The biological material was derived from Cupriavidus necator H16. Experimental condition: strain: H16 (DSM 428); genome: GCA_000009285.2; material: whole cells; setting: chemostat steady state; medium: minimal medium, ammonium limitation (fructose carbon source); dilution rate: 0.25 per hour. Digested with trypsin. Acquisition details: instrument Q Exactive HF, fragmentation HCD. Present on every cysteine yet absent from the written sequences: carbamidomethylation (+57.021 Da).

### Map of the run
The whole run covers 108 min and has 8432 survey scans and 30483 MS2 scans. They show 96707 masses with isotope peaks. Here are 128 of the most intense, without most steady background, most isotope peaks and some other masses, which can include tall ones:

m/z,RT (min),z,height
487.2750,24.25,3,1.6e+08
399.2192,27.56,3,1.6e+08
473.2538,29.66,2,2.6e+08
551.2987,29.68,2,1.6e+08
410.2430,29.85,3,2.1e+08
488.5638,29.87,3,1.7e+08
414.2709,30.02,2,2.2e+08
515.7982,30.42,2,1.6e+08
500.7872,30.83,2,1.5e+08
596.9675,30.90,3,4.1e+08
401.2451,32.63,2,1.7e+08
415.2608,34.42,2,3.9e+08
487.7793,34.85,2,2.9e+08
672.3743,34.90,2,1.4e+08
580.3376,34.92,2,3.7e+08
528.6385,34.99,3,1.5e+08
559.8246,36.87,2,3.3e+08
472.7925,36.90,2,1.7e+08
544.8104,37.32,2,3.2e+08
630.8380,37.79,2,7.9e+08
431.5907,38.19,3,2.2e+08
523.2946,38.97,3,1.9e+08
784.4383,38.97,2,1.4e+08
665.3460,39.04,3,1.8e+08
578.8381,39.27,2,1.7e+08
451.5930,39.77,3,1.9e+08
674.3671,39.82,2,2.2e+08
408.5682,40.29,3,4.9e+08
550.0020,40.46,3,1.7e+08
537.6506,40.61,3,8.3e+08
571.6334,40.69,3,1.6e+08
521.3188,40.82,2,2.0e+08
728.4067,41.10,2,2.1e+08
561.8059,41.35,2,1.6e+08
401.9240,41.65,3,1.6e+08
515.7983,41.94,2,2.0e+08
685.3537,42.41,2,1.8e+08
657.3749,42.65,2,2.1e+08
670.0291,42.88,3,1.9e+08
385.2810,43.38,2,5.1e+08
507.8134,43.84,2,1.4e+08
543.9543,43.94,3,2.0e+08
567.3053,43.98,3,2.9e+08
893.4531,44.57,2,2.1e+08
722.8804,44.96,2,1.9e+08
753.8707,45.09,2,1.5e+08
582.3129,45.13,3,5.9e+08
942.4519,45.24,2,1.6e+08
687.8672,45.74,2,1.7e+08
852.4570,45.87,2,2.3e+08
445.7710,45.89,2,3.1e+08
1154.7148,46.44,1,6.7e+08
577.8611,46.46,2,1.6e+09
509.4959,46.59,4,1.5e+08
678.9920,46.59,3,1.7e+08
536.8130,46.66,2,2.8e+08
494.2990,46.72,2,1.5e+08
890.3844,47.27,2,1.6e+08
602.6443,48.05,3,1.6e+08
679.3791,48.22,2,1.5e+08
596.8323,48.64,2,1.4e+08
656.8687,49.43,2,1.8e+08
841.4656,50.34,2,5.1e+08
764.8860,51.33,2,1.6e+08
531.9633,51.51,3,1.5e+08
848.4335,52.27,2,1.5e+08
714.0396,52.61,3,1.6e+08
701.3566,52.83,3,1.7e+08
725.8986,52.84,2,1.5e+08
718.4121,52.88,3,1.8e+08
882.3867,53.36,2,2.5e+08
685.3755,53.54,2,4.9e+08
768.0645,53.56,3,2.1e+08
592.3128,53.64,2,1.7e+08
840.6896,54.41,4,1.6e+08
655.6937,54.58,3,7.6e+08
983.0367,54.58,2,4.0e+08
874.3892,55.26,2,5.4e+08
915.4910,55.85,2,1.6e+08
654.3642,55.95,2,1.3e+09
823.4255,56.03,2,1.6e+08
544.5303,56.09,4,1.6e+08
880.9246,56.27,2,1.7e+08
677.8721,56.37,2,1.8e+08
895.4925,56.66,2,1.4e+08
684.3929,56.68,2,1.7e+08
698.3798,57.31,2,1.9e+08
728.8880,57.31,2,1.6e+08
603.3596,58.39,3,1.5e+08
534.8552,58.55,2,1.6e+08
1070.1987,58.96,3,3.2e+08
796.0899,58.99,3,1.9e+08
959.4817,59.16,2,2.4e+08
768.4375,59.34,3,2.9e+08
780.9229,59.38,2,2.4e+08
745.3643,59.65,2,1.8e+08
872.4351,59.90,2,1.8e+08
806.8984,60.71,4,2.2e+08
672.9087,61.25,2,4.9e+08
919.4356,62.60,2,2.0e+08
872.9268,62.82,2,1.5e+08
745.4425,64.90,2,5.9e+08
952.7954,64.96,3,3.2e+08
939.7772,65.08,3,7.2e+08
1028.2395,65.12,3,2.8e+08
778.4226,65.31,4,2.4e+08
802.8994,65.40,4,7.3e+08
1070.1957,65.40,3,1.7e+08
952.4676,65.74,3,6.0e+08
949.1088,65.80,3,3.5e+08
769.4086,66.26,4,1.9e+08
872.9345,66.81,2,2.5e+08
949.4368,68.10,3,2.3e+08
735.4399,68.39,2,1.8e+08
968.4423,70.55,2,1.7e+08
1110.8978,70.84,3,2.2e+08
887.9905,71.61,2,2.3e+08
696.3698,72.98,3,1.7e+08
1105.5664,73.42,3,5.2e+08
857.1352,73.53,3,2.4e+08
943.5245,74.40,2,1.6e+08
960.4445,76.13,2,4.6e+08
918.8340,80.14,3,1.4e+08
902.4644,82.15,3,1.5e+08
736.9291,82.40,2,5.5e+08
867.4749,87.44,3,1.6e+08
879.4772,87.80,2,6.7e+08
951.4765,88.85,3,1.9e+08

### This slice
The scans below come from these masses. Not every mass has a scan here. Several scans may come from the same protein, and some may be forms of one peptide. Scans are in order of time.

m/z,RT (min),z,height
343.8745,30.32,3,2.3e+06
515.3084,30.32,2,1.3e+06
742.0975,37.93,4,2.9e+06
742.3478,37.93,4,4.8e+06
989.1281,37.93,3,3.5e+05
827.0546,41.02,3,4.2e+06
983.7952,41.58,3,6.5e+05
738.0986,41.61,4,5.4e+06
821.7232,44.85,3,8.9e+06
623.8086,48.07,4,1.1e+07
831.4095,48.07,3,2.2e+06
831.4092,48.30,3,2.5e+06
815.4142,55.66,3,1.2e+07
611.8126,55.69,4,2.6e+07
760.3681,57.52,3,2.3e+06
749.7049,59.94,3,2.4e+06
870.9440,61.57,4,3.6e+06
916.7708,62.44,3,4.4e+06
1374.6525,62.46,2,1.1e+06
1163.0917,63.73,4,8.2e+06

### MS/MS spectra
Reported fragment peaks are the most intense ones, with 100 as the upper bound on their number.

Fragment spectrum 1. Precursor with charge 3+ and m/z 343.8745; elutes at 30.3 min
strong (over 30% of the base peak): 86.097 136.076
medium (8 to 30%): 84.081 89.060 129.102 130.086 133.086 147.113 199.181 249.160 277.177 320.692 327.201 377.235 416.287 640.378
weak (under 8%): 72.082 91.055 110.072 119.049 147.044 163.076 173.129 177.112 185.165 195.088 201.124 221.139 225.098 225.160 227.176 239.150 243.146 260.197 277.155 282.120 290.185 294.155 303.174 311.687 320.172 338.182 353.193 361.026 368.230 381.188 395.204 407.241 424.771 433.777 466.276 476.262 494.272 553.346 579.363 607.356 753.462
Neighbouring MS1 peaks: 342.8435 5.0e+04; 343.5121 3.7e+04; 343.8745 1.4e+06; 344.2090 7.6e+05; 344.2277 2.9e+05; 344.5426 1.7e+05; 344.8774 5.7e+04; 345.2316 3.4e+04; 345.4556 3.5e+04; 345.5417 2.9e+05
Candidates, best first:
* YLLSHGVLK: 0.99
Source protein: Aconitate hydratase (acnA, Q0K8F1)
Peak identities: 72.082: imm. V | 84.081: imm. K-NH3 | 86.097: imm. L/I | 110.072: imm. H | 129.102: y1-H2O | 130.086: y1-NH3 | 136.076: imm. Y | 147.113: y1 | 173.129: internal-LS-CO | 195.088: internal-HG | 199.181: internal-LL-CO | 201.124: internal-LS | 225.098: internal-SH | 227.176: internal-LL | 249.160: a2 | 260.197: y2 | 277.155: b2 | 277.177: y5(2+) | 282.120: internal-SHG | 294.155: internal-HGV | 311.687: y6-H2O(2+) | 320.172: internal-LSH-H2O | 320.692: y6(2+) | 338.182: internal-LSH | 368.230: y7-H2O(2+) | 377.235: y7(2+) | 381.188: internal-SHGV | 395.204: internal-LSHG | 407.241: internal-HGVL | 416.287: y4 | 424.771: y8-H2O(2+) | 433.777: y8(2+) | 553.346: y5 | 640.378: y6 | 753.462: y7

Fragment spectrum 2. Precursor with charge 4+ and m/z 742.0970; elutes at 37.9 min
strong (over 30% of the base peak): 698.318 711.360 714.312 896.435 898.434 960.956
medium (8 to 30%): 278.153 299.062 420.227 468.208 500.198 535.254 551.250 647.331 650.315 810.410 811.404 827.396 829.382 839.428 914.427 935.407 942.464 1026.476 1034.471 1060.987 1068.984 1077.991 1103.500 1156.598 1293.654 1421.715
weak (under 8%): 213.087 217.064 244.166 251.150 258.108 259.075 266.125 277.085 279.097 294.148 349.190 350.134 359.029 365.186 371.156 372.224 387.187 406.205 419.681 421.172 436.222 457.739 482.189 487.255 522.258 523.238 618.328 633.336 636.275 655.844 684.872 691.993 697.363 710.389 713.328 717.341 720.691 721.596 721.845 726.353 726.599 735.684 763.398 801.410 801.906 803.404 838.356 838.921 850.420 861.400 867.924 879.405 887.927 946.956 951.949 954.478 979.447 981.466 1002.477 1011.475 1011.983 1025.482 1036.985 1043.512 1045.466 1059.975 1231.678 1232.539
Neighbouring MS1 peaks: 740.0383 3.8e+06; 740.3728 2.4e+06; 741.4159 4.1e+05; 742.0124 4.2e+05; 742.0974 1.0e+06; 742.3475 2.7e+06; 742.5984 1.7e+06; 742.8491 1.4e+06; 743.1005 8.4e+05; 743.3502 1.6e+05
Candidates, best first:
* ADGSRVEGGITLHQPTGDEM[Oxidation]SIYDAAMK: 0.98
Source protein: Aconitate hydratase (acnA, Q0K8F1)
Peak identities: 251.150: internal-LH | 258.108: internal-DAA | 259.075: internal-EM[Oxidation]-H2O | 266.125: internal-HQ | 277.085: internal-EM[Oxidation] | 278.153: y2 | 279.097: internal-YD | 349.190: y3 | 350.134: internal-YDA | 371.156: internal-PTGD | 406.205: y7(2+) | 420.227: y4 | 421.172: internal-YDAA | 500.198: internal-PTGDE | 522.258: b11(2+) | 523.238: y9(2+) | 535.254: y5 | 647.331: b13(2+) | 698.318: y6 | 711.360: b14(2+) | 801.410: b16-H2O(2+) | 801.906: b16-H2O(2+) M+1 | 810.410: b16(2+) | 811.404: y7 | 829.382: b9 | 838.921: b17(2+) | 839.428: b17(2+) M+1 | 887.927: b18-NH3(2+) | 896.435: b18(2+) | 898.434: y8 | 942.464: b10 | 951.949: b19-H2O(2+) | 960.956: b19(2+) | 981.466: y9-CH4SO | 1026.476: b11-NH3 | 1034.471: b20(2+) | 1043.512: b11 | 1045.466: y9 | 1077.991: b21(2+) | 1156.598: b12 | 1293.654: b13 | 1421.715: b14

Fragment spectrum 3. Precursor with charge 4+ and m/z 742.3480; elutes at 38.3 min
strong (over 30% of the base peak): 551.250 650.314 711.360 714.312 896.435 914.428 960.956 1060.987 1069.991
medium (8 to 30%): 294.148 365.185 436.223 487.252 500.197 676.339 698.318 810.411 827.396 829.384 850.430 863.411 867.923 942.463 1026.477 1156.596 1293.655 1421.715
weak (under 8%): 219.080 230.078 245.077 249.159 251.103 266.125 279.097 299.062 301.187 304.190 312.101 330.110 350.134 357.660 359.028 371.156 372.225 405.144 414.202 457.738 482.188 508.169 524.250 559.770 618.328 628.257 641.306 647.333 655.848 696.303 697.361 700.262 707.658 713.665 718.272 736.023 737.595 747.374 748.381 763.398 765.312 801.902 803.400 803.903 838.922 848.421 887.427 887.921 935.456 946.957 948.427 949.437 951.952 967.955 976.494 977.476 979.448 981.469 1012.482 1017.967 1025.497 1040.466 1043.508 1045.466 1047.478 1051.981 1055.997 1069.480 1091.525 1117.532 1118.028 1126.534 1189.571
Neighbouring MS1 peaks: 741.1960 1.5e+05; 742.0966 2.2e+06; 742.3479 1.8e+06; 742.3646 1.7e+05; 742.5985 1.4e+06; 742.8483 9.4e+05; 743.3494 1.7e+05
Candidates, best first:
* ADGSRVEGGITLHQPTGDEMSIYDAAM[Oxidation]K with an M+1 precursor: 0.99
Source protein: Aconitate hydratase (acnA, Q0K8F1)
Peak identities: 219.080: internal-MS | 245.077: internal-DE | 251.103: internal-YD-CO | 266.125: internal-HQ | 279.097: internal-YD | 294.148: y2 | 301.187: y3-CH4SO | 350.134: internal-YDA | 357.660: y6(2+) | 365.185: y3 | 371.156: internal-PTGD | 372.225: y4-CH4SO | 405.144: internal-DAAM[Oxidation] | 414.202: y7(2+) | 436.223: y4 | 487.252: y5-CH4SO | 500.197: internal-PTGDE | 551.250: y5 | 647.333: b13(2+) | 650.314: y6-CH4SO | 696.303: y6-H2O | 711.360: b14(2+) | 713.665: b21(3+) | 714.312: y6 | 737.595: precursor-H2O(4+) | 763.398: y7-CH4SO | 801.902: b16-NH3(2+) | 810.411: b16(2+) | 827.396: y7 | 829.384: b9 | 838.922: b17(2+) | 850.430: y8-CH4SO | 887.427: b18-H2O(2+) | 887.921: b18-NH3(2+) | 896.435: b18(2+) | 914.428: y8 | 942.463: b10 | 951.952: b19-H2O(2+) | 960.956: b19(2+) | 981.469: y9-CH4SO | 1017.967: b20-NH3(2+) | 1025.497: b11-H2O | 1026.477: b20(2+) | 1043.508: b11 | 1045.466: y9 | 1060.987: b21-H2O(2+) | 1069.991: b21(2+) | 1117.532: b22-H2O(2+) | 1118.028: b22-NH3(2+) | 1126.534: b22(2+) | 1156.596: b12 | 1293.655: b13 | 1421.715: b14

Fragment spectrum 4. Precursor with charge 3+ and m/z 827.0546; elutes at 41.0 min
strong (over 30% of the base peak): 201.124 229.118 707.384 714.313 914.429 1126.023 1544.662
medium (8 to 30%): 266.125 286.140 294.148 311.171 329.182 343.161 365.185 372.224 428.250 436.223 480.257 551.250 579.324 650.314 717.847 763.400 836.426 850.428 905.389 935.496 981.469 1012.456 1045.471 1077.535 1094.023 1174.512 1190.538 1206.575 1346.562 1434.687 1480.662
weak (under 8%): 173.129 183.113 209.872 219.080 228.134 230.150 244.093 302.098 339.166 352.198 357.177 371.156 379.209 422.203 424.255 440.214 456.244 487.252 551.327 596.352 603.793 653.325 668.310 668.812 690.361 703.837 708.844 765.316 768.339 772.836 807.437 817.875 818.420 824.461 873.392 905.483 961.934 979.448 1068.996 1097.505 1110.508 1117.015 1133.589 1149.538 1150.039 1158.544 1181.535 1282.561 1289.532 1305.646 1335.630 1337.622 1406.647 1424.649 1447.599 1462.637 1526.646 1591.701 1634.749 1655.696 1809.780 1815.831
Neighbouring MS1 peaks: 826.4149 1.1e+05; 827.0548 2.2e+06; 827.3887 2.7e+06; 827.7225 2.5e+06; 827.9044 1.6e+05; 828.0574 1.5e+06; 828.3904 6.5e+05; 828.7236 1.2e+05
Relative to scan 2, the neutral mass is about 486.22 Da lighter. Recurring here: scan 2's y9. Moved by the same mass, divided by the ion's charge: scan 2's b9 to 343.161 (b4 here), b10 to 456.244 (b5 here), b13 to 807.437 (b8 here), b14 to 935.496 (b9 here), b18(2+) to 653.325 (b13(2+) here).
Candidates, best first:
* VEGGITLHQPTGDEMSIYDAAM[Oxidation]K: 0.99
Source protein: Aconitate hydratase (acnA, Q0K8F1)
Peak identities: 201.124: a2 | 219.080: internal-MS | 228.134: internal-GGI | 229.118: b2 | 230.150: y2-CH4SO | 244.093: internal-EGG | 266.125: internal-HQ | 286.140: b3 | 294.148: y2 | 302.098: internal-GDE | 329.182: internal-GGIT | 343.161: b4 | 352.198: internal-TLH | 357.177: internal-EGGI | 365.185: y3 | 371.156: internal-PTGD | 372.224: y4-CH4SO | 379.209: internal-LHQ | 428.250: a5 | 436.223: y4 | 456.244: b5 | 480.257: internal-TLHQ | 487.252: y5-CH4SO | 551.250: y5 | 650.314: y6-CH4SO | 653.325: b13(2+) | 708.844: b14-H2O(2+) | 714.313: y6 | 717.847: b14(2+) | 763.400: y7-CH4SO | 772.836: y14(2+) | 807.437: b8 | 817.875: b16-H2O(2+) | 850.428: y8-CH4SO | 873.392: y16-CH4SO(2+) | 905.389: y16(2+) | 914.429: y8 | 935.496: b9 | 961.934: y17(2+) | 981.469: y9-CH4SO | 1012.456: y18(2+) | 1045.471: y9 | 1068.996: y19(2+) | 1094.023: y21-CH4SO(2+) | 1097.505: y20(2+) | 1110.508: y10-CH4SO | 1117.015: y21-H2O(2+) | 1126.023: y21(2+) | 1133.589: b11 | 1158.544: y22-CH4SO(2+) | 1174.512: y10 | 1181.535: y22-H2O(2+) | 1190.538: y22(2+) | 1282.561: y12-CH4SO | 1289.532: y11 | 1305.646: b13 | 1346.562: y12 | 1434.687: b14 | 1447.599: y13 | 1480.662: y14-CH4SO | 1526.646: y14-H2O | 1544.662: y14 | 1634.749: b16-H2O | 1655.696: y15-NH3 | 1809.780: y16

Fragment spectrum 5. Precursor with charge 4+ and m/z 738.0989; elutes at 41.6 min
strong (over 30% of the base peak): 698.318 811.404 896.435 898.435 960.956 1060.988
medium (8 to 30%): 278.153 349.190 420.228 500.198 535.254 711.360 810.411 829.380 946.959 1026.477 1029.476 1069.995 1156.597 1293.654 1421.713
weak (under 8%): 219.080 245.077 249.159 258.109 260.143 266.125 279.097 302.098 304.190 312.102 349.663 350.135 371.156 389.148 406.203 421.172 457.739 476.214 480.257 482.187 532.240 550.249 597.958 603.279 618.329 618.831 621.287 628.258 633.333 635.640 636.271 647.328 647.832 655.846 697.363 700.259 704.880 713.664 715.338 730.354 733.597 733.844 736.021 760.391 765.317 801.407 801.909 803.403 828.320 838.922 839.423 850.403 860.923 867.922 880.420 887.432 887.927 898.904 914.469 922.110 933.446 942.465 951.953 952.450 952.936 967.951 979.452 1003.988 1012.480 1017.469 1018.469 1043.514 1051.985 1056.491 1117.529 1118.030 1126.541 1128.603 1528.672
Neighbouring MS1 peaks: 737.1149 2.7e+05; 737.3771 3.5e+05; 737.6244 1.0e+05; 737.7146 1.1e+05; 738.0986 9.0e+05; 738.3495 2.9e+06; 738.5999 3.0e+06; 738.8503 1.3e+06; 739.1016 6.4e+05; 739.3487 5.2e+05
Compared with scan 2, this peptide measures about 15.99 Da lighter. Recurring here: scan 2's y2, y3, y4, y5, y6, y7, y7(2+) and y8. Moved by the same mass, divided by the ion's charge: that scan's b20(2+) to 1026.477, b21(2+) to 1069.995, y9 to 1029.476.
Candidates, best first:
* ADGSRVEGGITLHQPTGDEMSIYDAAMK: 0.99
Source protein: Aconitate hydratase (acnA, Q0K8F1)
Peak identities: 219.080: internal-MS | 245.077: internal-DE | 258.109: internal-DAA | 260.143: y2-H2O | 266.125: internal-HQ | 278.153: y2 | 279.097: internal-YD | 302.098: internal-GDE | 349.190: y3 | 349.663: y6(2+) | 350.135: internal-YDA | 371.156: internal-PTGD | 389.148: internal-DAAM | 406.203: y7(2+) | 420.228: y4 | 421.172: internal-YDAA | 480.257: internal-TLHQ | 500.198: internal-PTGDE | 535.254: y5 | 597.958: b18(3+) | 647.328: b13(2+) | 647.832: b13(2+) M+1 | 698.318: y6 | 711.360: b14(2+) | 713.664: b21(3+) | 715.338: b7 | 733.597: precursor-H2O(4+) | 733.844: precursor-NH3(4+) | 801.407: b16-H2O(2+) | 801.909: b16-H2O(2+) M+1 | 810.411: b16(2+) | 811.404: y7 | 829.380: b9 | 838.922: b17(2+) | 839.423: b17(2+) M+1 | 880.420: y8-H2O | 887.432: b18-H2O(2+) | 887.927: b18-NH3(2+) | 896.435: b18(2+) | 898.435: y8 | 914.469: a10 | 942.465: b10 | 951.953: b19-H2O(2+) | 952.450: b19-NH3(2+) | 960.956: b19(2+) | 1017.469: b20-H2O(2+) | 1026.477: b20(2+) | 1029.476: y9 | 1043.514: b11 | 1069.995: b21(2+) | 1117.529: b22-H2O(2+) | 1118.030: y21(2+) | 1126.541: b22(2+) | 1128.603: a12 | 1156.597: b12 | 1293.654: b13 | 1421.713: b14 | 1528.672: y14

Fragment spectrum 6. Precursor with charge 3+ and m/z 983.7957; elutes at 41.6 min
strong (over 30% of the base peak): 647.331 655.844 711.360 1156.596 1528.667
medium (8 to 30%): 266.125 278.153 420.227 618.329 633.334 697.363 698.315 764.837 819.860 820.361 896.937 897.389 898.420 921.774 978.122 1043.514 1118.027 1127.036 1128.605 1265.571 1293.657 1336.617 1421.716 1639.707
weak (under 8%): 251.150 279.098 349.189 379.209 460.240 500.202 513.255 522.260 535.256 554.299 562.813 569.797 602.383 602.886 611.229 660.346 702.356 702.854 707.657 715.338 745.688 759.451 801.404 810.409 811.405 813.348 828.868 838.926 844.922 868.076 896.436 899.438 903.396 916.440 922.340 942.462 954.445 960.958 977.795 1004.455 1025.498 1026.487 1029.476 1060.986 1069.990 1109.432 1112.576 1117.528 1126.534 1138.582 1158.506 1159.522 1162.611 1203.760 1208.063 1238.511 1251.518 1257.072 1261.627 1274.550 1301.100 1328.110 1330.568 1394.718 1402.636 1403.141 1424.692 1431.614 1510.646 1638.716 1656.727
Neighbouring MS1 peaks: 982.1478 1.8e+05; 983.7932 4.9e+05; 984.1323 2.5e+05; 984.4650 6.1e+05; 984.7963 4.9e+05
The same neutral mass as scan 5, at another charge and at about the same time. The peaks in common include that scan's y3, y4, y5, y6, y7, y9, y14 and y21(2+).
Candidates, best first:
* ADGSRVEGGITLHQPTGDEMSIYDAAMK: 0.99
Source protein: Aconitate hydratase (acnA, Q0K8F1)
Peak identities: 251.150: internal-LH | 266.125: internal-HQ | 278.153: y2 | 279.098: internal-YD | 349.189: y3 | 379.209: internal-LHQ | 420.227: y4 | 500.202: internal-PTGDE | 513.255: b11-H2O(2+) | 522.260: b11(2+) | 535.256: y5 | 569.797: b12-H2O(2+) | 647.331: b13(2+) | 698.315: y6 | 702.356: b14-H2O(2+) | 702.854: b14-NH3(2+) | 711.360: b14(2+) | 715.338: b7 | 764.837: y14(2+) | 801.404: b16-H2O(2+) | 810.409: b16(2+) | 811.405: y7 | 819.860: y15-H2O(2+) | 820.361: y15-NH3(2+) | 828.868: y15(2+) | 838.926: b17(2+) | 896.436: b18(2+) | 896.937: b18(2+) M+1 | 897.389: y16(2+) | 921.774: y26(3+) | 942.462: b10 | 960.958: b19(2+) | 977.795: precursor-H2O(3+) | 978.122: precursor-NH3(3+) | 1004.455: y18(2+) | 1025.498: b11-H2O | 1026.487: b20(2+) | 1029.476: y9 | 1043.514: b11 | 1069.990: b21(2+) | 1117.528: b22-H2O(2+) | 1118.027: y21(2+) | 1126.534: b22(2+) | 1127.036: b22(2+) M+1 | 1128.605: a12 | 1138.582: b12-H2O | 1156.596: b12 | 1158.506: y10 | 1208.063: b23(2+) | 1257.072: b24-NH3(2+) | 1265.571: b24(2+) | 1293.657: b13 | 1301.100: b25(2+) | 1328.110: b26-NH3(2+) | 1330.568: y12 | 1336.617: b26(2+) | 1421.716: b14 | 1431.614: y13 | 1510.646: y14-H2O | 1528.667: y14 | 1638.716: y15-H2O | 1639.707: y15-NH3 | 1656.727: y15

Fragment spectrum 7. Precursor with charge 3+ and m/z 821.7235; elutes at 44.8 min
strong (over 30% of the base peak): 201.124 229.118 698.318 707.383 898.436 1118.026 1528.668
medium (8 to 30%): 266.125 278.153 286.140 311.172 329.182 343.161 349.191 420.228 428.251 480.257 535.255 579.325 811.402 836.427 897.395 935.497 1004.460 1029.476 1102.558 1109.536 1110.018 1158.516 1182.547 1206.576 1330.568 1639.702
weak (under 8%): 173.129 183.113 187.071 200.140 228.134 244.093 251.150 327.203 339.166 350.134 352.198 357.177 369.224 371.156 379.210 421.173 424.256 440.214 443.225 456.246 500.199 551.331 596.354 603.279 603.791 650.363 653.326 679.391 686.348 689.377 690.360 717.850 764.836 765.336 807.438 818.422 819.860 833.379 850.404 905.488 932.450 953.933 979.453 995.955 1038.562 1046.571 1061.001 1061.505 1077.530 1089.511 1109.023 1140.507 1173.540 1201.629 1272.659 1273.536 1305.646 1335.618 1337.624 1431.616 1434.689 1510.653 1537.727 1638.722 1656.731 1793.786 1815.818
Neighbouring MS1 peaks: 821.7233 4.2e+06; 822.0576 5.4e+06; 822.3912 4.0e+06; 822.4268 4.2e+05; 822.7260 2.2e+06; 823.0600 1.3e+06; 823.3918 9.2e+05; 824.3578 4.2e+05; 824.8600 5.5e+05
Relative to scan 4, this peptide measures about 15.99 Da lighter. Shared peaks include that scan's b4, b5, b8, b9, b13, b13(2+), b14 and b14(2+). Shifted by that mass: scan 4's y2 to 278.153, y3 to 349.191, y4 to 420.228, y5 to 535.255, y6 to 698.318.
Candidates, best first:
* VEGGITLHQPTGDEMSIYDAAMK: 0.99
Source protein: Aconitate hydratase (acnA, Q0K8F1)
Peak identities: 187.071: internal-EG | 201.124: a2 | 228.134: internal-GGI | 229.118: b2 | 244.093: internal-EGG | 251.150: internal-LH | 266.125: internal-HQ | 278.153: y2 | 286.140: b3 | 329.182: internal-GGIT | 343.161: b4 | 349.191: y3 | 350.134: internal-YDA | 352.198: internal-TLH | 357.177: internal-EGGI | 371.156: internal-PTGD | 379.210: internal-LHQ | 420.228: y4 | 421.173: internal-YDAA | 428.251: a5 | 456.246: b5 | 480.257: internal-TLHQ | 500.199: internal-PTGDE | 535.255: y5 | 653.326: b13(2+) | 698.318: y6 | 717.850: b14(2+) | 764.836: y14(2+) | 765.336: y14(2+) M+1 | 807.438: b8 | 811.402: y7 | 819.860: y15-H2O(2+) | 897.395: y16(2+) | 898.436: y8 | 935.497: b9 | 953.933: y17(2+) | 995.955: y18-NH3(2+) | 1004.460: y18(2+) | 1029.476: y9 | 1061.001: y19(2+) | 1061.505: y19(2+) M+1 | 1089.511: y20(2+) | 1109.023: y21-H2O(2+) | 1118.026: y21(2+) | 1140.507: y10-H2O | 1158.516: y10 | 1173.540: y22-H2O(2+) | 1182.547: y22(2+) | 1273.536: y11 | 1305.646: b13 | 1330.568: y12 | 1431.616: y13 | 1434.689: b14 | 1510.653: y14-H2O | 1528.668: y14 | 1638.722: y15-H2O | 1639.702: y15-NH3 | 1656.731: y15 | 1793.786: y16
Likely also present: TGAAAAVGLVM[Oxidation]PELDGR, 2+, precursor 822.43. Ions: 443.225: b6 | 686.348: y6 | 833.379: y7 | 932.450: y8 | 1102.558: y10 | 1201.629: y11 | 1272.659: y12

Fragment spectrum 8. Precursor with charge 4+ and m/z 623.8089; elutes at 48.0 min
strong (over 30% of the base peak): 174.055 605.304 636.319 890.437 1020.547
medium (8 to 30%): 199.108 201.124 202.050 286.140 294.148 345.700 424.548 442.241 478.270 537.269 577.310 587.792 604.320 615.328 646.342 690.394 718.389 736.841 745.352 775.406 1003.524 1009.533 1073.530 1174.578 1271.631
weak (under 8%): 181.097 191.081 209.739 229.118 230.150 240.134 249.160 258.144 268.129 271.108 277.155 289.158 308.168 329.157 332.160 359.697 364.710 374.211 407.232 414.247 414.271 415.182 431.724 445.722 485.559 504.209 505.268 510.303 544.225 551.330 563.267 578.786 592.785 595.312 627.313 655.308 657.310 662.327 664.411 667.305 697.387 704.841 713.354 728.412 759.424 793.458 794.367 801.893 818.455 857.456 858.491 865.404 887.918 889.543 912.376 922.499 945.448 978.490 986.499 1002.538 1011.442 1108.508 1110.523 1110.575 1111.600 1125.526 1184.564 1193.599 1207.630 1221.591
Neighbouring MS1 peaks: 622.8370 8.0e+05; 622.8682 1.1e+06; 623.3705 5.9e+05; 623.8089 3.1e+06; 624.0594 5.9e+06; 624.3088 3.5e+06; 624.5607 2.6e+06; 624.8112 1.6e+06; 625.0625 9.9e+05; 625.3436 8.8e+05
Candidates, best first:
* GRDIYLGDIW[Dioxidation]PTSEEIHALM[Oxidation]K: 0.90
Source protein: Aconitate hydratase (acnA, Q0K8F1)
Peak identities: 181.097: internal-PT-H2O | 199.108: internal-PT | 201.124: internal-DI-CO | 229.118: internal-DI | 230.150: y2-CH4SO | 249.160: internal-IY-CO | 277.155: internal-IY | 286.140: internal-LGD | 294.148: y2 | 308.168: y5(2+) | 329.157: b3 | 332.160: internal-IW[Dioxidation] | 359.697: b6(2+) | 364.710: y6(2+) | 407.232: y3 | 414.247: a4 | 414.271: y4-CH4SO | 415.182: internal-PTSE | 424.548: y11(3+) | 442.241: b4 | 445.722: b8(2+) | 478.270: y4 | 504.209: internal-GDIW[Dioxidation] | 505.268: y9-CH4SO(2+) | 537.269: y9(2+) | 544.225: internal-PTSEE | 551.330: y5-CH4SO | 577.310: a5 | 578.786: y10-H2O(2+) | 587.792: y10(2+) | 604.320: y11-CH4SO(2+) | 605.304: b5 | 615.328: y5 | 627.313: y11-H2O(2+) | 636.319: y11(2+) | 657.310: internal-PTSEEI | 664.411: y6-CH4SO | 690.394: a6 | 713.354: y12-CH4SO(2+) | 718.389: b6 | 728.412: y6 | 736.841: y12-NH3(2+) | 745.352: y12(2+) | 775.406: b7 | 793.458: y7-CH4SO | 801.893: y13(2+) | 857.456: y7 | 887.918: y15(2+) | 890.437: b8 | 922.499: y8-CH4SO | 986.499: y8 | 1003.524: b9 | 1009.533: y9-CH4SO | 1073.530: y9 | 1110.575: y10-CH4SO | 1174.578: y10 | 1193.599: a10 | 1207.630: y11-CH4SO | 1221.591: b10 | 1271.631: y11

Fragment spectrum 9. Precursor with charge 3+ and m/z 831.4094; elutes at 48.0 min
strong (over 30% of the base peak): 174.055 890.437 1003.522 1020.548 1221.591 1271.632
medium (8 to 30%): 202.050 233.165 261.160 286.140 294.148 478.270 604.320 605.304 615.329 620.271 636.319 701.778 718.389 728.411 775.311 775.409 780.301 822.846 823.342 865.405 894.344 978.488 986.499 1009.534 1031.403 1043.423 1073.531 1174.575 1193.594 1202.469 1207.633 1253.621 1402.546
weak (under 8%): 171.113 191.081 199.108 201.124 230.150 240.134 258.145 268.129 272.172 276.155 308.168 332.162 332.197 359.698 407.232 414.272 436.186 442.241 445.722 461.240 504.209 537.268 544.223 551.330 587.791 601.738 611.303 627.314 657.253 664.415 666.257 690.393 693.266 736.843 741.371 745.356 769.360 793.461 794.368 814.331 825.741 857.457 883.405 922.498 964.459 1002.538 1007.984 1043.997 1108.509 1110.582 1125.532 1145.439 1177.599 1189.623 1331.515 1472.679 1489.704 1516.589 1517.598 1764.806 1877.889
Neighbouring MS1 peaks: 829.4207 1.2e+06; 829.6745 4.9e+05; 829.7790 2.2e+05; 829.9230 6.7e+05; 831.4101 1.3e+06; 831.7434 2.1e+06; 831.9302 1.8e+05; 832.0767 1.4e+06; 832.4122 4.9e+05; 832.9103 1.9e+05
Same neutral mass as scan 8, at another charge and at about the same time. Recurring here: that scan's y8, y9, y9(2+), y10, y10(2+), y11, y11(2+) and y12(2+).
Candidates, best first:
* GRDIYLGDIW[Dioxidation]PTSEEIHALM[Oxidation]K: 0.90
Source protein: Aconitate hydratase (acnA, Q0K8F1)
Peak identities: 171.113: internal-LG | 199.108: internal-PT | 230.150: y2-CH4SO | 286.140: internal-LGD | 294.148: y2 | 308.168: y5(2+) | 332.162: internal-IW[Dioxidation] | 359.698: b6(2+) | 407.232: y3 | 414.272: y4-CH4SO | 442.241: b4 | 445.722: b8(2+) | 461.240: y4-NH3 | 478.270: y4 | 504.209: internal-GDIW[Dioxidation] | 537.268: y9(2+) | 544.223: internal-PTSEE | 551.330: y5-CH4SO | 587.791: y10(2+) | 604.320: y11-CH4SO(2+) | 605.304: b5 | 611.303: b10(2+) | 615.329: y5 | 627.314: y11-H2O(2+) | 636.319: y11(2+) | 664.415: y6-CH4SO | 690.393: a6 | 718.389: b6 | 728.411: y6 | 736.843: y12-NH3(2+) | 745.356: y12(2+) | 775.409: b7 | 793.461: y7-CH4SO | 825.741: precursor-NH3(3+) | 857.457: y7 | 890.437: b8 | 922.498: y8-CH4SO | 986.499: y8 | 1003.522: b9 | 1007.984: b17(2+) | 1009.534: y9-CH4SO | 1073.531: y9 | 1110.582: y10-CH4SO | 1174.575: y10 | 1193.594: a10 | 1207.633: y11-CH4SO | 1221.591: b10 | 1253.621: y11-H2O | 1271.632: y11 | 1472.679: y12-NH3 | 1489.704: y12 | 1764.806: b15 | 1877.889: b16

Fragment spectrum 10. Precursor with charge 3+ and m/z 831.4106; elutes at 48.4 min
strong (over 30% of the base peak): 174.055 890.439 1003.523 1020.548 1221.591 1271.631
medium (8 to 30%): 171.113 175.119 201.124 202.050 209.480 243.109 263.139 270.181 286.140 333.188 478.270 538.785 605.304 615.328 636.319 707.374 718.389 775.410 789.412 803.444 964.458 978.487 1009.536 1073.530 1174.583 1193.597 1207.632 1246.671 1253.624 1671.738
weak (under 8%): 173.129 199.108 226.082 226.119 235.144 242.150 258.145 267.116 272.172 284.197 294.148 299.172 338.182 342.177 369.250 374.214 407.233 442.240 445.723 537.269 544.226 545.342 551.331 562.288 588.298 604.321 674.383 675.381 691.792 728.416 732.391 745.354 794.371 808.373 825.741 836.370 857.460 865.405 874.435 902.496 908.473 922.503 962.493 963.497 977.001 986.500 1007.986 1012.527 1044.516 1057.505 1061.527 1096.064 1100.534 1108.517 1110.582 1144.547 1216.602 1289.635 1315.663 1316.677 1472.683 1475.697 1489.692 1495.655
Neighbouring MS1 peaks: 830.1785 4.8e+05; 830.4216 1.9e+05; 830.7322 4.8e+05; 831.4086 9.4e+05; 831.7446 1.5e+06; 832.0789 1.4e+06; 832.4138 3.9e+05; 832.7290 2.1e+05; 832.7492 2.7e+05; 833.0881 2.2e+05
Same neutral mass as scan 8, in a different charge state and at about the same time. The peaks in common include that scan's y7, y8, y9, y9(2+), y10, y11, y11(2+) and y12(2+).
Candidates, best first:
* GRDIYLGDIW[Dioxidation]PTSEEIHALM[Oxidation]K: 0.90
Source protein: Aconitate hydratase (acnA, Q0K8F1)
Peak identities: 171.113: internal-LG | 199.108: internal-PT | 286.140: internal-LGD | 294.148: y2 | 407.233: y3 | 442.240: b4 | 445.723: b8(2+) | 478.270: y4 | 537.269: y9(2+) | 544.226: internal-PTSEE | 551.331: y5-CH4SO | 604.321: y11-CH4SO(2+) | 605.304: b5 | 615.328: y5 | 636.319: y11(2+) | 718.389: b6 | 728.416: y6 | 745.354: y12(2+) | 775.410: b7 | 825.741: precursor-NH3(3+) | 857.460: y7 | 890.439: b8 | 922.503: y8-CH4SO | 986.500: y8 | 1003.523: b9 | 1007.986: b17(2+) | 1009.536: y9-CH4SO | 1073.530: y9 | 1110.582: y10-CH4SO | 1174.583: y10 | 1193.597: a10 | 1207.632: y11-CH4SO | 1221.591: b10 | 1253.624: y11-H2O | 1271.631: y11 | 1472.683: y12-NH3 | 1489.692: y12

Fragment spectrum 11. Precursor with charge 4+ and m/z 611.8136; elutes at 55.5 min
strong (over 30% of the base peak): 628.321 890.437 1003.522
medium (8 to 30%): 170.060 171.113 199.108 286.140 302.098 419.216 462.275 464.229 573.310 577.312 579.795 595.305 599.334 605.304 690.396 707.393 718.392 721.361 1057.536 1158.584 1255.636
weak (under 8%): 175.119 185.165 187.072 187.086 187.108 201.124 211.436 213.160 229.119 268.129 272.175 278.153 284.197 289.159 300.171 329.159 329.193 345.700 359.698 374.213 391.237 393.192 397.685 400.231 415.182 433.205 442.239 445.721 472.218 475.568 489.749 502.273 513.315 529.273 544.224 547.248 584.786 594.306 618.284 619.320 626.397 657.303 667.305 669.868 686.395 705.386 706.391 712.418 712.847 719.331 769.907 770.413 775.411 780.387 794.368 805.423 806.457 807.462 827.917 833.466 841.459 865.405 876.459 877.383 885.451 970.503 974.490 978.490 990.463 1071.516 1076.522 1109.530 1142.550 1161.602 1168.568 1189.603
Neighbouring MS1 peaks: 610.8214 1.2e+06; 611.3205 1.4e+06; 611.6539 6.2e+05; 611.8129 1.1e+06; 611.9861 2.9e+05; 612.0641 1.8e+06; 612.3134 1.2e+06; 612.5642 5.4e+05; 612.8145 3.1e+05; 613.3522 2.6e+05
Relative to scan 9, this peptide measures about 47.98 Da lighter. The peaks in common include scan 9's b4, b5, b6, b6(2+), b7, b8, b8(2+) and b9. Shifted by that mass, divided by the ion's charge: scan 9's y12(2+) to 721.361.
Candidates, best first:
* GRDIYLGDIWPTSEEIHALMK: 0.99
Source protein: Aconitate hydratase (acnA, Q0K8F1)
Peak identities: 171.113: internal-LG | 199.108: internal-PT | 201.124: internal-DI-CO | 229.119: internal-DI | 278.153: y2 | 286.140: internal-LGD | 300.171: y5(2+) | 329.159: b3 | 359.698: b6(2+) | 374.213: y3-NH3 | 391.237: y3 | 415.182: internal-PTSE | 419.216: y11(3+) | 442.239: b4 | 445.721: b8(2+) | 462.275: y4 | 472.218: internal-GDIW | 529.273: y9(2+) | 544.224: internal-PTSEE | 577.312: a5 | 579.795: y10(2+) | 595.305: b10(2+) | 599.334: y5 | 605.304: b5 | 619.320: y11-H2O(2+) | 628.321: y11(2+) | 690.396: a6 | 712.418: y6 | 712.847: y12-NH3(2+) | 718.392: b6 | 721.361: y12(2+) | 775.411: b7 | 841.459: y7 | 890.437: b8 | 970.503: y8 | 1003.522: b9 | 1057.536: y9 | 1158.584: y10 | 1161.602: a10 | 1189.603: b10 | 1255.636: y11

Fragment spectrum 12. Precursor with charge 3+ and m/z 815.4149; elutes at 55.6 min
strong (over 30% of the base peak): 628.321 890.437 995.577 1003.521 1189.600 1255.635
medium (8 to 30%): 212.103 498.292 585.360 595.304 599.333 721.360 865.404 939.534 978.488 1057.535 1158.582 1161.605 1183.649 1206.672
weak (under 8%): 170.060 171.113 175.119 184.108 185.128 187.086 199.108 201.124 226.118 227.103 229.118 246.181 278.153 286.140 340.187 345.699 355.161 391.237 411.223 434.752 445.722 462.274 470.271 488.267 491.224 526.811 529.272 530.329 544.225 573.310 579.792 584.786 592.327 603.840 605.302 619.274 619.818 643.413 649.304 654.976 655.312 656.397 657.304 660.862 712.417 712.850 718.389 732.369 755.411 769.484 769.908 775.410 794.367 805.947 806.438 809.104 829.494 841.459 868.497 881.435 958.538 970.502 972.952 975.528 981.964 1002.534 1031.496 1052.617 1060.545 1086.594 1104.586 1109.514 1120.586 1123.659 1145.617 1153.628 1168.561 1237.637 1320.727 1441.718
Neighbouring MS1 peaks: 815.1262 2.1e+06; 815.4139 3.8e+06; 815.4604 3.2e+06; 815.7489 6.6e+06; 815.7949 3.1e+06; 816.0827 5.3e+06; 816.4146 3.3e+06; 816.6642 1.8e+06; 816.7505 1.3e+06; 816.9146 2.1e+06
The same neutral mass as scan 11, in a different charge state and at about the same time. Recurring here: scan 11's y8, y9, y9(2+), y10, y10(2+), y11, y11(2+) and y12(2+).
Candidates, best first:
* GRDIYLGDIWPTSEEIHALMK: 0.99
Source protein: Aconitate hydratase (acnA, Q0K8F1)
Peak identities: 171.113: internal-LG | 185.128: internal-AL | 199.108: internal-PT | 201.124: internal-DI-CO | 229.118: internal-DI | 278.153: y2 | 286.140: internal-LGD | 391.237: y3 | 445.722: b8(2+) | 462.274: y4 | 529.272: y9(2+) | 544.225: internal-PTSEE | 579.792: y10(2+) | 595.304: b10(2+) | 599.333: y5 | 605.302: b5 | 628.321: y11(2+) | 657.304: internal-PTSEEI | 712.417: y6 | 712.850: y12-NH3(2+) | 718.389: b6 | 721.360: y12(2+) | 775.410: b7 | 841.459: y7 | 890.437: b8 | 970.502: y8 | 975.528: a9 | 1003.521: b9 | 1057.535: y9 | 1158.582: y10 | 1161.605: a10 | 1189.600: b10 | 1255.635: y11 | 1441.718: y12
Likely also present: MADKPLVLALANPNPEIAPELVK, 3+, precursor 815.13. Ions: 246.181: y2 | 585.360: y5 | 656.397: y6 | 755.411: b7 | 769.484: y7 | 868.497: b8 | 939.534: b9 | 995.577: y9 | 1052.617: b10 | 1123.659: b11 | 1206.672: y11

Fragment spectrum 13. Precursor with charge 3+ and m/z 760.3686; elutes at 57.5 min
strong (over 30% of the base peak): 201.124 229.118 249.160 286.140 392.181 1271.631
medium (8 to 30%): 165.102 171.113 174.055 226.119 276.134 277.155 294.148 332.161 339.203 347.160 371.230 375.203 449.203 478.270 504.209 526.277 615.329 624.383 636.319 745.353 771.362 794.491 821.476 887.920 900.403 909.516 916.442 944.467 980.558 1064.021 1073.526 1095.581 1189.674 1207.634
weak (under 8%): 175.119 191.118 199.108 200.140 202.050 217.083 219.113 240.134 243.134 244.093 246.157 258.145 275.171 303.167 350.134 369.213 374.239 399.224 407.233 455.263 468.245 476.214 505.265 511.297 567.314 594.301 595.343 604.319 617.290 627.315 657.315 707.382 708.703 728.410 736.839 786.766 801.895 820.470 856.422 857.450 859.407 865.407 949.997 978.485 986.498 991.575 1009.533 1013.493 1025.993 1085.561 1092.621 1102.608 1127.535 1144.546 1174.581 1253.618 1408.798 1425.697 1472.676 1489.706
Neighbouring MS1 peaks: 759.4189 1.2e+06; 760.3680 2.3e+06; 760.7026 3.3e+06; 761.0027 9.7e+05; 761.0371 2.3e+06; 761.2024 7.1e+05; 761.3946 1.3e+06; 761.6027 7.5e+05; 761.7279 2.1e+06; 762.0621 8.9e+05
Compared with scan 9, this peptide measures about 213.12 Da lighter. The peaks in common include that scan's y7, y8, y9, y10, y11, y11(2+), y12 and y12(2+). Moved by the same mass: scan 9's b4 to 229.118 (b2 here), b5 to 392.181 (b3 here), b6 to 505.265 (b4 here).
Candidates, best first:
* DIYLGDIW[Dioxidation]PTSEEIHALM[Oxidation]K: 0.90
Source protein: Aconitate hydratase (acnA, Q0K8F1)
Peak identities: 171.113: internal-LG | 199.108: internal-PT | 201.124: a2 | 217.083: internal-SE | 229.118: b2 | 243.134: internal-EI | 249.160: internal-IY-CO | 277.155: internal-IY | 286.140: internal-LGD | 294.148: y2 | 332.161: internal-IW[Dioxidation] | 392.181: b3 | 399.224: internal-LGDI | 407.233: y3 | 449.203: internal-YLGD | 478.270: y4 | 504.209: internal-GDIW[Dioxidation] | 505.265: b4 | 604.319: y11-CH4SO(2+) | 615.329: y5 | 627.315: y11-H2O(2+) | 636.319: y11(2+) | 728.410: y6 | 736.839: y12-NH3(2+) | 745.353: y12(2+) | 801.895: y13(2+) | 857.450: y7 | 859.407: y14(2+) | 887.920: y15(2+) | 944.467: y16(2+) | 986.498: y8 | 1009.533: y9-CH4SO | 1025.993: y17(2+) | 1073.526: y9 | 1174.581: y10 | 1207.634: y11-CH4SO | 1253.618: y11-H2O | 1271.631: y11 | 1425.697: y12-CH4SO | 1472.676: y12-NH3 | 1489.706: y12

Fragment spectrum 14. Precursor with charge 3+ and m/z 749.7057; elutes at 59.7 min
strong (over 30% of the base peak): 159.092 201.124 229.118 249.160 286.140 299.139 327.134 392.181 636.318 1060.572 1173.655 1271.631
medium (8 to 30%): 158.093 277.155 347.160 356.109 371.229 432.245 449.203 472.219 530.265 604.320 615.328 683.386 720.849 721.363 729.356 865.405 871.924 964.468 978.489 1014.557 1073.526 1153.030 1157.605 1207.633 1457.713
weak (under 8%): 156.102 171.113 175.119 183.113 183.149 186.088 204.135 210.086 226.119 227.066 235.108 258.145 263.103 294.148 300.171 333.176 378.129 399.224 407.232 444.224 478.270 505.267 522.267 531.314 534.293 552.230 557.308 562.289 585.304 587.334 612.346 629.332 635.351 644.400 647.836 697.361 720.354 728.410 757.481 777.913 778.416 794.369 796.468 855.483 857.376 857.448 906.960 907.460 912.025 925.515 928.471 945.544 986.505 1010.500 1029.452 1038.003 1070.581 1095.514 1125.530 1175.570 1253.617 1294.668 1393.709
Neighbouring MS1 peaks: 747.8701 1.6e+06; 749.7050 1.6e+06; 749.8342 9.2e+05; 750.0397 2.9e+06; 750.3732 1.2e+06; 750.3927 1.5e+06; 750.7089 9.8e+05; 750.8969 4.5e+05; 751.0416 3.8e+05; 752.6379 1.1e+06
Compared with scan 13, this peptide measures about 31.99 Da lighter. Recurring here: that scan's y3, y4, y5, y6, y7, y8, y11 and y11(2+). Moved by the same mass, divided by the ion's charge: that scan's y12 to 1457.713, y12(2+) to 729.356, y15(2+) to 871.924, y16(2+) to 928.471.
Candidates, best first:
* DIYLGDIWPTSEEIHALM[Oxidation]K: 0.99
Source protein: Aconitate hydratase (acnA, Q0K8F1)
Peak identities: 159.092: imm. W | 171.113: internal-LG | 201.124: a2 | 229.118: b2 | 249.160: internal-IY-CO | 277.155: internal-IY | 286.140: internal-LGD | 294.148: y2 | 300.171: internal-IW | 392.181: b3 | 399.224: internal-LGDI | 407.232: y3 | 449.203: internal-YLGD | 472.219: internal-GDIW | 478.270: y4 | 505.267: b4 | 534.293: a5 | 562.289: b5 | 604.320: y11-CH4SO(2+) | 615.328: y5 | 636.318: y11(2+) | 697.361: y12-CH4SO(2+) | 720.354: y12-H2O(2+) | 720.849: y12-NH3(2+) | 728.410: y6 | 729.356: y12(2+) | 857.448: y7 | 871.924: y15(2+) | 928.471: y16(2+) | 986.505: y8 | 1073.526: b9 | 1207.633: y11-CH4SO | 1253.617: y11-H2O | 1271.631: y11 | 1393.709: y12-CH4SO | 1457.713: y12

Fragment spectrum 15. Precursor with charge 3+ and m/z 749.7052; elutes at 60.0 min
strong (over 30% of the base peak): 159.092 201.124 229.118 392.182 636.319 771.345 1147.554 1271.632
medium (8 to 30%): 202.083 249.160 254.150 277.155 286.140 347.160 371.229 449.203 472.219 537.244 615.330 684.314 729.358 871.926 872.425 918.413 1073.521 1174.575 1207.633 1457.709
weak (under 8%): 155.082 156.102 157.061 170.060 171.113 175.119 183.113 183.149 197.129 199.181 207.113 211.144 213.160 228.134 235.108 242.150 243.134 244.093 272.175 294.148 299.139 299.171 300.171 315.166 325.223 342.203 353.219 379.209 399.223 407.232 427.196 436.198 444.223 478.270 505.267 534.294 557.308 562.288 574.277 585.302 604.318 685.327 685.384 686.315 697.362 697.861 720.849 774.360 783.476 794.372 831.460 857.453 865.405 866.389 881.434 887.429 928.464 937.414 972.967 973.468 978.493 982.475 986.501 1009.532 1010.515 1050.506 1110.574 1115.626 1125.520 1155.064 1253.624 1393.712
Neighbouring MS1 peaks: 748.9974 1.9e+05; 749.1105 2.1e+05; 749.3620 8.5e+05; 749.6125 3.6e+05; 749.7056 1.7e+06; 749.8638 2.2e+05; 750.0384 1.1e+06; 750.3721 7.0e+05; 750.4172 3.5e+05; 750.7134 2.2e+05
The same precursor as scan 14 and at about the same time. The peaks in common include scan 14's y7, y8, y11, y11(2+), y12, y12(2+), y15(2+) and y16(2+).
Candidates, best first:
* DIYLGDIWPTSEEIHALM[Oxidation]K: 0.99
Source protein: Aconitate hydratase (acnA, Q0K8F1)
Peak identities: 159.092: imm. W | 171.113: internal-LG | 201.124: a2 | 229.118: b2 | 243.134: internal-EI | 249.160: internal-IY-CO | 272.175: internal-IW-CO | 277.155: internal-IY | 286.140: internal-LGD | 294.148: y2 | 300.171: internal-IW | 392.182: b3 | 399.223: internal-LGDI | 407.232: y3 | 449.203: internal-YLGD | 472.219: internal-GDIW | 478.270: y4 | 505.267: b4 | 534.294: a5 | 562.288: b5 | 604.318: y11-CH4SO(2+) | 615.330: y5 | 636.319: y11(2+) | 697.362: y12-CH4SO(2+) | 697.861: y12-CH4SO(2+) M+1 | 720.849: y12-NH3(2+) | 729.358: y12(2+) | 857.453: y7 | 871.926: y15(2+) | 872.425: y15(2+) M+1 | 928.464: y16(2+) | 986.501: y8 | 1009.532: y9-CH4SO | 1110.574: y10-CH4SO | 1174.575: b10 | 1207.633: y11-CH4SO | 1253.624: y11-H2O | 1271.632: y11 | 1393.712: y12-CH4SO | 1457.709: y12

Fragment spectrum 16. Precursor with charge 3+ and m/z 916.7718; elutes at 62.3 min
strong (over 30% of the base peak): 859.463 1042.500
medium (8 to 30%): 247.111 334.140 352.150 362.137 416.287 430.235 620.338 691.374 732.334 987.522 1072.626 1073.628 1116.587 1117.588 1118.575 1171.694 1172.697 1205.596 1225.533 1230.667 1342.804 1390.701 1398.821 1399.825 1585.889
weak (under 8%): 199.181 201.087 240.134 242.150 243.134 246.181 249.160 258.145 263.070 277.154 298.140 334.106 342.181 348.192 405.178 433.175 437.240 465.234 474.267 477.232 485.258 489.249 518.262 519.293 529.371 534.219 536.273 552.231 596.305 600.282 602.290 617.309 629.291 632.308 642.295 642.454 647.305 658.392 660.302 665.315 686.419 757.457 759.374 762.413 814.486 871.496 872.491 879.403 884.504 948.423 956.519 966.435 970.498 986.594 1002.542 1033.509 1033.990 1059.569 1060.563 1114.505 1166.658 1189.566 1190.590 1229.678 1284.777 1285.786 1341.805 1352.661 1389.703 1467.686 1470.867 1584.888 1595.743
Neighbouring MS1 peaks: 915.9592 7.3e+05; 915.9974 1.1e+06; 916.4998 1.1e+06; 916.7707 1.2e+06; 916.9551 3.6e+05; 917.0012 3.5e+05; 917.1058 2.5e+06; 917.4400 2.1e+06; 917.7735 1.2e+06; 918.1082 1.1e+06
Candidates, best first:
* STYIAEPPFFQDFSMQPAATSASVR: 0.99
Source protein: Aconitate hydratase (acnA, Q0K8F1)
Peak identities: 201.087: internal-AE | 240.134: internal-PAA | 249.160: internal-YI-CO | 258.145: internal-ASV | 277.154: internal-YI | 298.140: internal-AEP | 334.140: b3-H2O | 342.181: internal-PPF | 348.192: internal-YIA | 352.150: b3 | 430.235: y9(2+) | 437.240: a4 | 465.234: b4 | 477.232: internal-YIAE | 485.258: y10-H2O(2+) | 489.249: internal-PPFF | 518.262: b5-H2O | 519.293: y5 | 536.273: b5 | 617.309: internal-PPFFQ | 620.338: y6 | 647.305: b6-H2O | 665.315: b6 | 691.374: y7 | 732.334: internal-PPFFQD | 762.413: y8 | 859.463: y9 | 970.498: y10-NH3 | 987.522: y10 | 1033.990: y19-NH3(2+) | 1042.500: y19(2+) | 1205.596: y12 | 1352.661: y13 | 1467.686: y14 | 1595.743: y15

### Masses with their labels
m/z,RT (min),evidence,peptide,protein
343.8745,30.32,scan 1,YLLSHGVLK,acnA
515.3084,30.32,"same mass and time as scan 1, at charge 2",YLLSHGVLK,acnA
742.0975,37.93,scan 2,ADGSRVEGGITLHQPTGDEM[Oxidation]SIYDAAMK,acnA
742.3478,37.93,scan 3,ADGSRVEGGITLHQPTGDEMSIYDAAM[Oxidation]K with an M+1 precursor,acnA
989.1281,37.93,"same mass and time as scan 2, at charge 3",ADGSRVEGGITLHQPTGDEM[Oxidation]SIYDAAMK,acnA
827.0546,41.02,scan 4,VEGGITLHQPTGDEMSIYDAAM[Oxidation]K,acnA
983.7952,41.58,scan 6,ADGSRVEGGITLHQPTGDEMSIYDAAMK,acnA
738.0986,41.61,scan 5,ADGSRVEGGITLHQPTGDEMSIYDAAMK,acnA
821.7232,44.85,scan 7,VEGGITLHQPTGDEMSIYDAAMK,acnA
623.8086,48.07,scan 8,GRDIYLGDIW[Dioxidation]PTSEEIHALM[Oxidation]K,acnA
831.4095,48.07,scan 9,GRDIYLGDIW[Dioxidation]PTSEEIHALM[Oxidation]K,acnA
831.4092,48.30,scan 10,GRDIYLGDIW[Dioxidation]PTSEEIHALM[Oxidation]K,acnA
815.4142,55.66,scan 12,GRDIYLGDIWPTSEEIHALMK,acnA
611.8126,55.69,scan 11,GRDIYLGDIWPTSEEIHALMK,acnA
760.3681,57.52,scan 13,DIYLGDIW[Dioxidation]PTSEEIHALM[Oxidation]K,acnA
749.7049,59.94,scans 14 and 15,DIYLGDIWPTSEEIHALM[Oxidation]K,acnA
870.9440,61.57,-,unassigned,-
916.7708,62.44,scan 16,STYIAEPPFFQDFSMQPAATSASVR,acnA
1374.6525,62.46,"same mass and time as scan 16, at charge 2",STYIAEPPFFQDFSMQPAATSASVR,acnA
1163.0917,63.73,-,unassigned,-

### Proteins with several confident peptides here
- Scans 1, 2, 3, 4, 5, 6, 7, 8, 9, 10, 11, 12, 13, 14, 15 and 16: 6 peptides of Aconitate hydratase (acnA, Q0K8F1). These scans cover residues 580-600, 638-662, 694-702 and 737-764 of its 901 residues.